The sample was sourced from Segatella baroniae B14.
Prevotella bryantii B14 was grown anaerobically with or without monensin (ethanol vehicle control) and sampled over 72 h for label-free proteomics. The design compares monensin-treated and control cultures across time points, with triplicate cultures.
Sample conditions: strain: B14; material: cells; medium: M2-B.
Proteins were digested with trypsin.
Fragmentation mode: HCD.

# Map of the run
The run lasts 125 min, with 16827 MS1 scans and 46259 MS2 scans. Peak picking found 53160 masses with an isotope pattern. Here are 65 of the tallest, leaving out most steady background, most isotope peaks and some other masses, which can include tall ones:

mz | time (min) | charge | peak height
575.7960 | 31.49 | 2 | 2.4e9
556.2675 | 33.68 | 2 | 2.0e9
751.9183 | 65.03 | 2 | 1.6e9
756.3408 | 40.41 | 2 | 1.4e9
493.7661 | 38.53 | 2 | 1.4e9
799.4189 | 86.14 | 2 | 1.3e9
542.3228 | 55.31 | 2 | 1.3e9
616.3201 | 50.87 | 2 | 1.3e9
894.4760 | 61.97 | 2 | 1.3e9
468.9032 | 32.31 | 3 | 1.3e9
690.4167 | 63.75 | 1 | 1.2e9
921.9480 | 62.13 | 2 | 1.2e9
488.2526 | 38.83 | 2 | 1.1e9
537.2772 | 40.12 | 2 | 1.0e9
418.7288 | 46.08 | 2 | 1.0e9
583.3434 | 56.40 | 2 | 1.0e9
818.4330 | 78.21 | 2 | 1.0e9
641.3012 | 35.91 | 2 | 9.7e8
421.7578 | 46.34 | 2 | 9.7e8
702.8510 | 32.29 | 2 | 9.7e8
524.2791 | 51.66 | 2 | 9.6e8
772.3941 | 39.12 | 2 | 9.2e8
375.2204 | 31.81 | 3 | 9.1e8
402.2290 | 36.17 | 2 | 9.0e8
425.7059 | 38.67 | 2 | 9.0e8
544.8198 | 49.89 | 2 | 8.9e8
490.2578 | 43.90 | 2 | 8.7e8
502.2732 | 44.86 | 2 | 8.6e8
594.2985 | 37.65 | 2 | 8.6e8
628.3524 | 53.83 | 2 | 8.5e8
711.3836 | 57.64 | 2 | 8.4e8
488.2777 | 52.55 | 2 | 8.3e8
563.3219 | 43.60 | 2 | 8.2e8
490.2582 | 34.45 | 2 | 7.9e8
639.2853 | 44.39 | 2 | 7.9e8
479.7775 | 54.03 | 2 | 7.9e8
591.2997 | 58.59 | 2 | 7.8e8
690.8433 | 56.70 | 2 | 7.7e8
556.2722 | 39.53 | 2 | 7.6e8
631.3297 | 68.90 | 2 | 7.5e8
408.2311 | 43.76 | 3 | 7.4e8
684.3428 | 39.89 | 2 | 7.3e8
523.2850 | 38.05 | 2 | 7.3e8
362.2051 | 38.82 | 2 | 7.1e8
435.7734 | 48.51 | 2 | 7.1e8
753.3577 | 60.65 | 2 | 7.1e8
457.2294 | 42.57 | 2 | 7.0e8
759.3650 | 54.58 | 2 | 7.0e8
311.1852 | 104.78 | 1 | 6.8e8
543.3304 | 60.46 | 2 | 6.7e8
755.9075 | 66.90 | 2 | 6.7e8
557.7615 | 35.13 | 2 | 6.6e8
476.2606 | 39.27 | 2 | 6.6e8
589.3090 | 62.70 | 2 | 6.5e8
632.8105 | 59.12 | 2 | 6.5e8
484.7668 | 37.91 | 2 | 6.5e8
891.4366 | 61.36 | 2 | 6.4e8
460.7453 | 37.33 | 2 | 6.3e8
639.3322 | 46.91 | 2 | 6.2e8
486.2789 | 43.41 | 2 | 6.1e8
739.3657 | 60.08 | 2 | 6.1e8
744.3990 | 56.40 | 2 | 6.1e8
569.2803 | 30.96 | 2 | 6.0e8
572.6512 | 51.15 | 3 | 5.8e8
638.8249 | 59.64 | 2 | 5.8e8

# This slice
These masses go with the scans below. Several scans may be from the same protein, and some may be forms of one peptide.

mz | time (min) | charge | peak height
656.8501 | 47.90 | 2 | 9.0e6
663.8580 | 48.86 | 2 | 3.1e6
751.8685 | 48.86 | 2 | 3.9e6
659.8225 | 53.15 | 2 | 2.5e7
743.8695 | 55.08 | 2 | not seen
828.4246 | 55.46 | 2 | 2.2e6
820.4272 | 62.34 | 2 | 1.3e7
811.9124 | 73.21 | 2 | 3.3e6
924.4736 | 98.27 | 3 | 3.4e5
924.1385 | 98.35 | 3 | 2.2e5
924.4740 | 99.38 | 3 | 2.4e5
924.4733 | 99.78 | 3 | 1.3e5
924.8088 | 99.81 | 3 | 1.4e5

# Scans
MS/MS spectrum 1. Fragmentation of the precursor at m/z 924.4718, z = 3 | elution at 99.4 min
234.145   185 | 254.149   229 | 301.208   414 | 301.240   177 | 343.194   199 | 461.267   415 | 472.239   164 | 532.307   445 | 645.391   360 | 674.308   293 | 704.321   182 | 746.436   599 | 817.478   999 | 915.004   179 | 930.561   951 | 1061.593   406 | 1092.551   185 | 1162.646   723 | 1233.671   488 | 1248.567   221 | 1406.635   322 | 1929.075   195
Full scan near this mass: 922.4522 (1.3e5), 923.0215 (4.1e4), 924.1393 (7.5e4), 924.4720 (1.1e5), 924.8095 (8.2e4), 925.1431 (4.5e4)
Ions assigned: 234.15 is y_2, 461.27 is y_4, 532.31 is y_5, 645.39 is y_6, 746.44 is y_7, 817.48 is y_8, 930.56 is y_9, 1061.59 is y_10, 1162.65 is y_11, 1233.67 is y_12, 343.19 is b_4, 472.24 is b_5, 674.31 is b_7, 254.15 is b_3-H2O, 1248.57 is b_13-H2O, 1406.64 is b_15-H2O
ID: ASIAEMATM(ox)GTSVASIATMIATIANLSK picked at isotope +1 (fair); or ASIAEM(ox)ATMGTSVASIATMIATIANLSK picked at isotope +1 (speculative)
Localization is not certain.

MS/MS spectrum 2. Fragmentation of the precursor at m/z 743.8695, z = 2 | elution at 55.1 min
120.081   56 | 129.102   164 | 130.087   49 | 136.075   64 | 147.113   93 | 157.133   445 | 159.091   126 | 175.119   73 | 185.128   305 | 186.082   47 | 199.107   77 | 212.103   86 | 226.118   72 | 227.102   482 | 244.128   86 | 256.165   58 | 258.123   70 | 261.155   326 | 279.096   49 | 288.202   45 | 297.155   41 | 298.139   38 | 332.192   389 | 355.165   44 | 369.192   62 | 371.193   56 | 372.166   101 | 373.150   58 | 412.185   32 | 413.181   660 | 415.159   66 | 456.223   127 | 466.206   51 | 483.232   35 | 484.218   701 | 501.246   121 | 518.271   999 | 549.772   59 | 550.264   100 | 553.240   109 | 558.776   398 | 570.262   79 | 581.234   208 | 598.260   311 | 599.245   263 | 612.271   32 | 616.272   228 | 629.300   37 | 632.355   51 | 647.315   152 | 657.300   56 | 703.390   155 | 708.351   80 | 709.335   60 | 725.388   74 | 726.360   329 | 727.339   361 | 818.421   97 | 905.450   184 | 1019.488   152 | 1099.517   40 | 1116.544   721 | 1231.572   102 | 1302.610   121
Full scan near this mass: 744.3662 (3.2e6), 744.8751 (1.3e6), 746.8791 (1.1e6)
Ions assigned: 175.12 is y_1, 288.20 is y_2, 632.36 is y_5, 703.39 is y_6, 818.42 is y_7, 905.45 is y_8, 1019.49 is y_9, 1116.54 is y_10, 558.78 is y_10 2+, 1231.57 is y_11, 1302.61 is y_12, 708.35 is y_13 2+, 185.13 is b_2, 256.17 is b_3, 371.19 is b_4, 501.25 is y_9-H2O 2+, 1099.52 is y_10-NH3, 549.77 is y_10-H2O 2+, 550.26 is y_10-NH3 2+, 157.13 is a_2, 599.25 is internal PNSDAN
ID: AIADPNSDANMVLR (firm)

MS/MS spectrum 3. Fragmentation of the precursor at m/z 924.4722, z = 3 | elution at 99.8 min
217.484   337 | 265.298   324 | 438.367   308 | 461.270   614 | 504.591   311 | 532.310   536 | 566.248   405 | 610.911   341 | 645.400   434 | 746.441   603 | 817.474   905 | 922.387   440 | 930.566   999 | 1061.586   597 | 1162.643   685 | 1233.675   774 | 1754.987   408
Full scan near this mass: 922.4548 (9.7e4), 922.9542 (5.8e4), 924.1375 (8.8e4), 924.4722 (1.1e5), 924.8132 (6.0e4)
Ions assigned: 461.27 is y_4, 532.31 is y_5, 645.40 is y_6, 746.44 is y_7, 817.47 is y_8, 930.57 is y_9, 1061.59 is y_10, 1162.64 is y_11, 1233.68 is y_12, 922.39 is b_9
ID: ASIAEM(ox)ATMGTSVASIATMIATIANLSK picked at isotope +1 (tentative); or ASIAEMATM(ox)GTSVASIATMIATIANLSK picked at isotope +1 (tentative)
Localization is not certain.

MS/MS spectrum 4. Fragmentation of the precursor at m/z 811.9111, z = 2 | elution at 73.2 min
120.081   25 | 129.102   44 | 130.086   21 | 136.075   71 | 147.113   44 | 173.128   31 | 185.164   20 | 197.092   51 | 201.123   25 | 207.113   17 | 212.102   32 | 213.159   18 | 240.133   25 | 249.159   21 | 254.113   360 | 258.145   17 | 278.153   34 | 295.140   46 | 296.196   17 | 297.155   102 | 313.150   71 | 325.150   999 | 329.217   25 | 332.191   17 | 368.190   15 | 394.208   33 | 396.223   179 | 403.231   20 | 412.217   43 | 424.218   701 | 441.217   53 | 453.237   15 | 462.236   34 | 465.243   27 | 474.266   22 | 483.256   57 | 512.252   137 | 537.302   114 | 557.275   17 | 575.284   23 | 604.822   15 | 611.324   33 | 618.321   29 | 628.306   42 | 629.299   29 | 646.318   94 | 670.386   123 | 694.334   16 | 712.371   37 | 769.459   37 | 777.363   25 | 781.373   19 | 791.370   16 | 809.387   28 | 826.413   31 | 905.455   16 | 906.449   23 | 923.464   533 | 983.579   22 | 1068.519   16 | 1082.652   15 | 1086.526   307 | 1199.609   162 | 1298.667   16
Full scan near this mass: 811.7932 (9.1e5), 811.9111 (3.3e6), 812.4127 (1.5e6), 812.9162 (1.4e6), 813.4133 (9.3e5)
Ions assigned: 147.11 is y_1, 278.15 is y_2, 441.22 is y_3, 512.25 is y_4, 611.32 is y_5, 712.37 is y_6, 826.41 is y_7, 923.46 is y_8, 462.24 is y_8 2+, 1086.53 is y_9, 1199.61 is y_10, 1298.67 is y_11, 197.09 is b_2, 254.11 is b_3, 325.15 is b_4, 424.22 is b_5, 537.30 is b_6, 129.10 is y_1-H2O, 130.09 is y_1-NH3, 809.39 is y_7-NH3, 905.46 is y_8-H2O, 1068.52 is y_9-H2O, 297.16 is a_4, 396.22 is a_5, 173.13 is internal TV-CO, 185.16 is internal VL-CO, 201.12 is internal TV, 212.10 is internal PN, 213.16 is internal VL, 295.14 is internal PNT-H2O, 313.15 is internal PNT, 412.22 is internal PNTV, 483.26 is internal PNTVA, 646.32 is internal PNTVAY, 136.08 is immonium Y
ID: VN(-nh3)GAVLYPNTVAYMK (fair)

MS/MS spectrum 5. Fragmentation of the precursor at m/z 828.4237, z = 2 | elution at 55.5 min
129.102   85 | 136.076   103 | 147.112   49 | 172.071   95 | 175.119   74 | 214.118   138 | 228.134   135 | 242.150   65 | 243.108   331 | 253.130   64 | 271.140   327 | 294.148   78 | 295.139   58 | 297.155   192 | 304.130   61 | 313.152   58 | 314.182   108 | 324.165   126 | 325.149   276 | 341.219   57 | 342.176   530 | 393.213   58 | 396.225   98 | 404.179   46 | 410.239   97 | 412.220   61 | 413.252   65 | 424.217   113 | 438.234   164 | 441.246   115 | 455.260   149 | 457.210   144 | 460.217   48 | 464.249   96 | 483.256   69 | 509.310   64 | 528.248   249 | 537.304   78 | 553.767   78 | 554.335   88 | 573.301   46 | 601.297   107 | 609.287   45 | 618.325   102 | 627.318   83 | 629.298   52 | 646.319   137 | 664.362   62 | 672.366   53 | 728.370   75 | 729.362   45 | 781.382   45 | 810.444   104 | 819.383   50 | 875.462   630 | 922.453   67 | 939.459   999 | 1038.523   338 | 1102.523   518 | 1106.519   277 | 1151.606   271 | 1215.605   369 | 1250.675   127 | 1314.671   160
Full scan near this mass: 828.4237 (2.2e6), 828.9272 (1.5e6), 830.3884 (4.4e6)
Ions assigned: 147.11 is y_1, 294.15 is y_2, 457.21 is y_3, 528.25 is y_4, 627.32 is y_5, 728.37 is y_6, 939.46 is y_8, 1102.52 is y_9, 1215.61 is y_10, 1314.67 is y_11, 214.12 is b_2, 271.14 is b_3, 342.18 is b_4, 441.25 is b_5, 129.10 is y_1-H2O, 393.21 is y_3-CH4SO, 464.25 is y_4-CH4SO, 664.36 is y_6-CH4SO, 875.46 is y_8-CH4SO, 1038.52 is y_9-CH4SO, 1151.61 is y_10-CH4SO, 1250.68 is y_11-CH4SO, 253.13 is b_3-H2O, 324.17 is b_4-H2O, 325.15 is b_4-NH3, 424.22 is b_5-NH3, 537.30 is b_6-NH3, 314.18 is a_4, 413.25 is a_5, 172.07 is internal NG, 228.13 is internal GAV, 243.11 is internal NGA, 295.14 is internal PNT-H2O, 313.15 is internal PNT, 341.22 is internal GAVL, 412.22 is internal PNTV, 483.26 is internal PNTVA, 646.32 is internal PNTVAY, 136.08 is immonium Y
ID: VNGAVLYPNTVAYM(ox)K (firm)

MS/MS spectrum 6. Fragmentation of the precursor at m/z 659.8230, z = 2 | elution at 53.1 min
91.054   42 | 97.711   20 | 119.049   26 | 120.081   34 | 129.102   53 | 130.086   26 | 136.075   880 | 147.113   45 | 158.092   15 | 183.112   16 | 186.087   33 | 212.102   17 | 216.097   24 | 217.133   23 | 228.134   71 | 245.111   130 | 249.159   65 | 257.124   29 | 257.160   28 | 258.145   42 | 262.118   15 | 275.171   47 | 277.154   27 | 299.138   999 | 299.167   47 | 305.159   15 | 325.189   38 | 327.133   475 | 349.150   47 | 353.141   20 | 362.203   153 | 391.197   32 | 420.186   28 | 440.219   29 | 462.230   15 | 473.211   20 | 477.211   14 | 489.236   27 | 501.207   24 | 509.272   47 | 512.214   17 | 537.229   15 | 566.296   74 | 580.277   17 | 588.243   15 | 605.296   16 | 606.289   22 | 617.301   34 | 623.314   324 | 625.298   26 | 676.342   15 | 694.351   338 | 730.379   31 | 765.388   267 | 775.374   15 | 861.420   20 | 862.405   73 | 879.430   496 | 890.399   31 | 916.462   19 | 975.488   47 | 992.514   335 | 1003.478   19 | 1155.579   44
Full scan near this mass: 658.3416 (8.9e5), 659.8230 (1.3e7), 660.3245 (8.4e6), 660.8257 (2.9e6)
Ions assigned: 147.11 is y_1, 275.17 is y_2, 362.20 is y_3, 509.27 is y_4, 566.30 is y_5, 623.31 is y_6, 694.35 is y_7, 765.39 is y_8, 879.43 is y_9, 992.51 is y_10, 1155.58 is y_11, 327.13 is b_2, 440.22 is b_3, 625.30 is b_5, 129.10 is y_1-H2O, 130.09 is y_1-NH3, 257.16 is y_2-H2O, 258.15 is y_2-NH3, 606.29 is y_6-NH3, 676.34 is y_7-H2O, 861.42 is y_9-H2O, 862.41 is y_9-NH3, 975.49 is y_10-NH3, 537.23 is b_4-NH3, 299.14 is a_2, 158.09 is internal NA-CO, 186.09 is internal NA, 216.10 is internal SQ, 228.13 is internal IN, 249.16 is internal YI-CO, 257.12 is internal NAA, 262.12 is internal GGF, 277.15 is internal YI, 349.15 is internal GGFS, 391.20 is internal YIN, 420.19 is internal GFSQ, 462.23 is internal YINA, 120.08 is immonium F, 136.08 is immonium Y
ID: YYINAAGGFSQK (firm)

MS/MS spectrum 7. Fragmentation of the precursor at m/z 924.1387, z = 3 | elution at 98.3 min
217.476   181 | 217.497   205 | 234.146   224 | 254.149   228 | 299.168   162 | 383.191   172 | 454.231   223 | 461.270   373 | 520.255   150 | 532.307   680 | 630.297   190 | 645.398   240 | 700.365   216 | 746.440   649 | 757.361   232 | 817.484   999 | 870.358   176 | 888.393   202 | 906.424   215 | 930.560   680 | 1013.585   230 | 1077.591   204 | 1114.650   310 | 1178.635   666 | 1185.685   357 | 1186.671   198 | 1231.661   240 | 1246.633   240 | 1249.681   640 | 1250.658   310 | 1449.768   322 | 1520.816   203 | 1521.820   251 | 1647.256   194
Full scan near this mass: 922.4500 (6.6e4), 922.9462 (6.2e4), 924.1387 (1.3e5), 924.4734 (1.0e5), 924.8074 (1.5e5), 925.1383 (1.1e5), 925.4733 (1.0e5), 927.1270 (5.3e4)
Ions assigned: 234.15 is y_2, 461.27 is y_4, 532.31 is y_5, 645.40 is y_6, 746.44 is y_7, 817.48 is y_8, 930.56 is y_9, 1077.59 is y_10, 1178.64 is y_11, 1249.68 is y_12, 1520.82 is y_15, 1114.65 is y_11-CH4SO, 1185.69 is y_12-CH4SO, 1231.66 is y_12-H2O, 254.15 is b_3-H2O, 454.23 is b_5-H2O, 757.36 is b_8-H2O, 888.39 is b_9-H2O, 1521.82 is y_15 isotope
ID: ASIAEMATMGTSVASIATM(ox)IATIANLSK (good)

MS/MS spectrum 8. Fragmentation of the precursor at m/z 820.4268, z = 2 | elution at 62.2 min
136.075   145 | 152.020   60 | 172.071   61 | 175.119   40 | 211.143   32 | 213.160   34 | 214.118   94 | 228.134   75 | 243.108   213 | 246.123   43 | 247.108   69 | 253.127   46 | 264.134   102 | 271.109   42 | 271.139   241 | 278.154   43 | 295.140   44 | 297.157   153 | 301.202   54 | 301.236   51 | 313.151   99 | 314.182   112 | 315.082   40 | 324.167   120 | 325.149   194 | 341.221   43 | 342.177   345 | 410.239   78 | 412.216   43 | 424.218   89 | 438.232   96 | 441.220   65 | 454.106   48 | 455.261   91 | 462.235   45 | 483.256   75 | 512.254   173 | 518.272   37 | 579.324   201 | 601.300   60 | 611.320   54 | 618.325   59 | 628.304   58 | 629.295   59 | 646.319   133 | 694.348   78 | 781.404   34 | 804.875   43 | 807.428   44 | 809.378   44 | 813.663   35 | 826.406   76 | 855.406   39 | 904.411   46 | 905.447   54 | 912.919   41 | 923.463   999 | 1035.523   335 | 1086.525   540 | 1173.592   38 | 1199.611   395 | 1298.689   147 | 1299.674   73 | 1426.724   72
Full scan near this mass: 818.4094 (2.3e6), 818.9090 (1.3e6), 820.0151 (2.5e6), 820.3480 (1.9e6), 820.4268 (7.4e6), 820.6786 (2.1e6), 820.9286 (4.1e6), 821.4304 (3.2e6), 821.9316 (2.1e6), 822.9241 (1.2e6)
Against scan 5, the neutral mass is about 15.99 Da lighter. The peaks in common include scan 5's b_2, b_3 and b_4. Moved by the same mass: scan 5's y_2 to 278.15, y_3 to 441.22, y_4 to 512.25, y_5 to 611.32, y_8 to 923.46.
Ions assigned: 278.15 is y_2, 441.22 is y_3, 512.25 is y_4, 611.32 is y_5, 826.41 is y_7, 923.46 is y_8, 462.24 is y_8 2+, 1086.53 is y_9, 1199.61 is y_10, 1298.69 is y_11, 1426.72 is y_13, 214.12 is b_2, 271.14 is b_3, 342.18 is b_4, 809.38 is y_7-NH3, 905.45 is y_8-H2O, 253.13 is b_3-H2O, 324.17 is b_4-H2O, 325.15 is b_4-NH3, 424.22 is b_5-NH3, 314.18 is a_4, 172.07 is internal NG, 213.16 is internal VL, 228.13 is internal GAV, 243.11 is internal NGA, 295.14 is internal PNT-H2O, 313.15 is internal PNT, 412.22 is internal PNTV, 483.26 is internal PNTVA, 646.32 is internal PNTVAY, 136.08 is immonium Y
ID: VNGAVLYPNTVAYMK (firm)

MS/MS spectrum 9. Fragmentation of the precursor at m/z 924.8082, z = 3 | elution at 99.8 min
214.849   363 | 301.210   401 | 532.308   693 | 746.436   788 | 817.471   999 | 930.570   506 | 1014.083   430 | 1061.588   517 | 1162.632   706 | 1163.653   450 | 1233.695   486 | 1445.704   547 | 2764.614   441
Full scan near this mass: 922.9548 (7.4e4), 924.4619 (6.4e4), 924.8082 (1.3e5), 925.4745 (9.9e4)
Ions assigned: 532.31 is y_5, 746.44 is y_7, 817.47 is y_8, 930.57 is y_9, 1061.59 is y_10, 1162.63 is y_11, 1233.70 is y_12
ID: ASIAEM(ox)ATMGTSVASIATMIATIANLSK picked at isotope +2 (tentative); or ASIAEMATM(ox)GTSVASIATMIATIANLSK picked at isotope +2 (tentative)
Localization is not certain.

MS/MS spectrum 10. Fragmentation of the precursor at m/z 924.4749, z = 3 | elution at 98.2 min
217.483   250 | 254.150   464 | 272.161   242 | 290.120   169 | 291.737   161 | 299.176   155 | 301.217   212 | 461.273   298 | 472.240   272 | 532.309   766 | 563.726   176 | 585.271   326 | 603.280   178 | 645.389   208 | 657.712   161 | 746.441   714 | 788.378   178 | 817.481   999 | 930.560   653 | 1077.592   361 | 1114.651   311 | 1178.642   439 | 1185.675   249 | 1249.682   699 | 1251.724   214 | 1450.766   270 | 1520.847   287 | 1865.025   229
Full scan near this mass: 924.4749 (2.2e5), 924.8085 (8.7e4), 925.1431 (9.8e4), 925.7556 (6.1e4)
Ions assigned: 461.27 is y_4, 532.31 is y_5, 645.39 is y_6, 746.44 is y_7, 817.48 is y_8, 930.56 is y_9, 1077.59 is y_10, 1178.64 is y_11, 1249.68 is y_12, 1520.85 is y_15, 1865.03 is y_19, 272.16 is b_3, 472.24 is b_5, 603.28 is b_6, 1114.65 is y_11-CH4SO, 254.15 is b_3-H2O, 585.27 is b_6-H2O
ID: ASIAEMATMGTSVASIATM(ox)IATIANLSK picked at isotope +1 (firm)

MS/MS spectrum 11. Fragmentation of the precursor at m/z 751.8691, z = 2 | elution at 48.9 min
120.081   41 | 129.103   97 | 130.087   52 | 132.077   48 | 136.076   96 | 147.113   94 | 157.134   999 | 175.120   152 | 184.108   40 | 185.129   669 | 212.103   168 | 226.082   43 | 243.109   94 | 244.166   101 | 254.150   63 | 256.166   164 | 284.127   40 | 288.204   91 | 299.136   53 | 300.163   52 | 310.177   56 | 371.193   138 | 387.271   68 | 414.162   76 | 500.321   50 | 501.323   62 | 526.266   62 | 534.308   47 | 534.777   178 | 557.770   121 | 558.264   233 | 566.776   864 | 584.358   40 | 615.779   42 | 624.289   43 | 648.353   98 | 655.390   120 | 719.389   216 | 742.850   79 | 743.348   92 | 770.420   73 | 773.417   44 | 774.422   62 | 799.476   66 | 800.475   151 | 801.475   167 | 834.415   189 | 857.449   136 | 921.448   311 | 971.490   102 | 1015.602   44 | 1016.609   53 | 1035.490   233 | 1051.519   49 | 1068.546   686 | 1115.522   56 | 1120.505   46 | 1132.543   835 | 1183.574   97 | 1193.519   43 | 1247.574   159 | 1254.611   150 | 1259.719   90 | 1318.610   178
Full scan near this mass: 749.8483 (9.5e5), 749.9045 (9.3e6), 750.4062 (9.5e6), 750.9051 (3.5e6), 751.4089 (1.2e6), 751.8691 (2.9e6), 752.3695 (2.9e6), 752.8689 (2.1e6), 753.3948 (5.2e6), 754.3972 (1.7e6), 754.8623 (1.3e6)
Compared with scan 2, the neutral mass is about 16.00 Da heavier. Recurring here: scan 2's b_2, b_3, b_4, y_1 and y_2. Moved by the same mass: that scan's y_5 to 648.35, y_6 to 719.39, y_7 to 834.42, y_8 to 921.45, y_9 to 1035.49.
Ions assigned: 175.12 is y_1, 288.20 is y_2, 387.27 is y_3, 534.31 is y_4, 648.35 is y_5, 719.39 is y_6, 834.42 is y_7, 921.45 is y_8, 1035.49 is y_9, 1132.54 is y_10, 566.78 is y_10 2+, 1247.57 is y_11, 624.29 is y_11 2+, 1318.61 is y_12, 185.13 is b_2, 256.17 is b_3, 371.19 is b_4, 655.39 is y_6-CH4SO, 770.42 is y_7-CH4SO, 857.45 is y_8-CH4SO, 971.49 is y_9-CH4SO, 1068.55 is y_10-CH4SO, 1115.52 is y_10-NH3, 534.78 is y_10-CH4SO 2+, 557.77 is y_10-H2O 2+, 558.26 is y_10-NH3 2+, 1183.57 is y_11-CH4SO, 615.78 is y_11-NH3 2+, 1254.61 is y_12-CH4SO, 157.13 is a_2, 184.11 is internal PN-CO, 212.10 is internal PN, 284.13 is internal ADP, 299.14 is internal PNS, 414.16 is internal DPNS
ID: AIADPNSDANM(ox)VLR (firm)

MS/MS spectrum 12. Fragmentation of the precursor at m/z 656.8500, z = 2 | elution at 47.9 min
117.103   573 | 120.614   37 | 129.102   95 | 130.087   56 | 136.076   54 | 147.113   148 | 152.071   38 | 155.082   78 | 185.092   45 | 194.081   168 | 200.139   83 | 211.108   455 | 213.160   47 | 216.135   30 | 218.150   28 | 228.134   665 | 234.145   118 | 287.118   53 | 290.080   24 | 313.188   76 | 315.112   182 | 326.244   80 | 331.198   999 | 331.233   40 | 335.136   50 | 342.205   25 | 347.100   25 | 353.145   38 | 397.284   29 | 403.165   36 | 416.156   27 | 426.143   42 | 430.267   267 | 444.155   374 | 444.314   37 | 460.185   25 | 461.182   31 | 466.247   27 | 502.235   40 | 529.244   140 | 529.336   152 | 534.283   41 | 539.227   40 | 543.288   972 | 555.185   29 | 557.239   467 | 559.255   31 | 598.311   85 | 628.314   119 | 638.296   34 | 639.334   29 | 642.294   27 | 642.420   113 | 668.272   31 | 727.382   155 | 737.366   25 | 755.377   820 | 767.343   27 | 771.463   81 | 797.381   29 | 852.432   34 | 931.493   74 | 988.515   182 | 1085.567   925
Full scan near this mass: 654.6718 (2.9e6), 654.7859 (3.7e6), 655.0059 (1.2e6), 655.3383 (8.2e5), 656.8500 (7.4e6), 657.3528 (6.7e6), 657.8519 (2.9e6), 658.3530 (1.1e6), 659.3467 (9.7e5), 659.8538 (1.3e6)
Ions assigned: 147.11 is y_1, 234.15 is y_2, 331.20 is y_3, 430.27 is y_4, 529.34 is y_5, 642.42 is y_6, 771.46 is y_7, 931.49 is y_8, 466.25 is y_8 2+, 988.52 is y_9, 1085.57 is y_10, 543.29 is y_10 2+, 228.13 is b_2, 129.10 is y_1-H2O, 130.09 is y_1-NH3, 216.14 is y_2-H2O, 313.19 is y_3-H2O, 534.28 is y_10-H2O 2+, 598.31 is y_11-H2O 2+, 211.11 is b_2-NH3, 767.34 is b_7-NH3, 200.14 is a_2, 155.08 is internal PG, 185.09 is internal PS, 213.16 is internal IV, 290.08 is internal C(cam)E, 315.11 is internal PGC(cam), 342.21 is internal EIV, 347.10 is internal GC(cam)E, 403.17 is internal C(cam)EI, 444.16 is internal PGC(cam)E, 460.19 is internal GC(cam)EI, 502.24 is internal C(cam)EIV, 557.24 is internal PGC(cam)EI
ID: VQPGC(cam)EIVVPSK (firm)

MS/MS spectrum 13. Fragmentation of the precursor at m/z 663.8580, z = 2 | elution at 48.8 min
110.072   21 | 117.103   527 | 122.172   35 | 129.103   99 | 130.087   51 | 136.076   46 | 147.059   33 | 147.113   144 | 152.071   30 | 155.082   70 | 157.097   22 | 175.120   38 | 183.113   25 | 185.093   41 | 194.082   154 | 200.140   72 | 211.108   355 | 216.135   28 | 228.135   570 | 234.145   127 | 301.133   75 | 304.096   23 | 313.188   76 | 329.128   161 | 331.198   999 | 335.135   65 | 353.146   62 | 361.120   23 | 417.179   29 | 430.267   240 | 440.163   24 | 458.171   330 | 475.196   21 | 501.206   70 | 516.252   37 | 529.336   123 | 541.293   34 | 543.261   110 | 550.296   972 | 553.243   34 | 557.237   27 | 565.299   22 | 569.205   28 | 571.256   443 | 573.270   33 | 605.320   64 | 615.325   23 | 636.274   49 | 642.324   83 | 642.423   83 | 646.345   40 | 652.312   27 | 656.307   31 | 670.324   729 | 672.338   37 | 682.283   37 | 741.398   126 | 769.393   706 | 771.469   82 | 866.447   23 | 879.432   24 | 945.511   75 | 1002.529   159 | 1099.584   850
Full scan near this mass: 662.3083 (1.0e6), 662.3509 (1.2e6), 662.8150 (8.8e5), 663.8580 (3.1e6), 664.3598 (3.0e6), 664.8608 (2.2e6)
Relative to scan 12, this peptide measures about 14.02 Da heavier. Shared peaks include that scan's b_2, y_1, y_2, y_3, y_4, y_5, y_6 and y_7. Moved by the same mass, divided by the ion's charge: scan 12's y_8 to 945.51, y_9 to 1002.53, y_10 to 1099.58, y_10 2+ to 550.30.
Ions assigned: 147.11 is y_1, 234.15 is y_2, 331.20 is y_3, 430.27 is y_4, 529.34 is y_5, 642.42 is y_6, 771.47 is y_7, 945.51 is y_8, 1002.53 is y_9, 1099.58 is y_10, 550.30 is y_10 2+, 228.14 is b_2, 129.10 is y_1-H2O, 130.09 is y_1-NH3, 216.14 is y_2-H2O, 313.19 is y_3-H2O, 541.29 is y_10-H2O 2+, 605.32 is y_11-H2O 2+, 211.11 is b_2-NH3, 200.14 is a_2, 155.08 is internal PG, 157.10 is internal PS-CO, 185.09 is internal PS, 304.10 is internal C(pam)E, 329.13 is internal PGC(pam), 361.12 is internal GC(pam)E, 417.18 is internal C(pam)EI, 458.17 is internal PGC(pam)E, 516.25 is internal C(pam)EIV, 571.26 is internal PGC(pam)EI, 670.32 is internal PGC(pam)EIV
ID: VQPGC(pam)EIVVPSK (good)

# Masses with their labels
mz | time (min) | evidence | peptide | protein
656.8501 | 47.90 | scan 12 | VQPGC(cam)EIVVPSK | Putative polysaccharide biosynthesis protein (D8DUW5)
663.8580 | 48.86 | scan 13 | VQPGC(pam)EIVVPSK | Putative polysaccharide biosynthesis protein (D8DUW5)
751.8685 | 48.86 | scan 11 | AIADPNSDANM(ox)VLR | Putative polysaccharide biosynthesis protein (D8DUW5)
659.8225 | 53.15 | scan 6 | YYINAAGGFSQK | Putative polysaccharide biosynthesis protein (D8DUW5)
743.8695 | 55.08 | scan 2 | AIADPNSDANMVLR | Putative polysaccharide biosynthesis protein (D8DUW5)
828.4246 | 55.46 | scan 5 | VNGAVLYPNTVAYM(ox)K | Putative polysaccharide biosynthesis protein (D8DUW5)
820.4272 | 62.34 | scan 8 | VNGAVLYPNTVAYMK | Putative polysaccharide biosynthesis protein (D8DUW5)
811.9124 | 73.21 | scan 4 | VN(-nh3)GAVLYPNTVAYMK (uncertain) | Putative polysaccharide biosynthesis protein (D8DUW5), if the peptide is right
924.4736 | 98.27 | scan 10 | ASIAEMATMGTSVASIATM(ox)IATIANLSK picked at isotope +1 | Putative polysaccharide biosynthesis protein (D8DUW5)
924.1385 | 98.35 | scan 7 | ASIAEMATMGTSVASIATM(ox)IATIANLSK | Putative polysaccharide biosynthesis protein (D8DUW5)
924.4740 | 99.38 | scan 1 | ASIAEMATM(ox)GTSVASIATMIATIANLSK picked at isotope +1 (site uncertain) | Putative polysaccharide biosynthesis protein (D8DUW5)
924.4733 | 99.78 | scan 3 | ASIAEM(ox)ATMGTSVASIATMIATIANLSK picked at isotope +1 (site uncertain) | Putative polysaccharide biosynthesis protein (D8DUW5)
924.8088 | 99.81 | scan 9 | ASIAEM(ox)ATMGTSVASIATMIATIANLSK picked at isotope +2 (site uncertain) | Putative polysaccharide biosynthesis protein (D8DUW5)

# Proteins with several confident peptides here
- Scans 1, 2, 3, 5, 6, 7, 8, 9, 10, 11, 12 and 13: 5 peptides of Putative polysaccharide biosynthesis protein (PBR_1868, D8DUW5, Segatella baroniae). These scans cover residues 740-753, 769-783, 789-800, 824-835 and 840-867 of its 867 residues. Scan 4 may belong here too.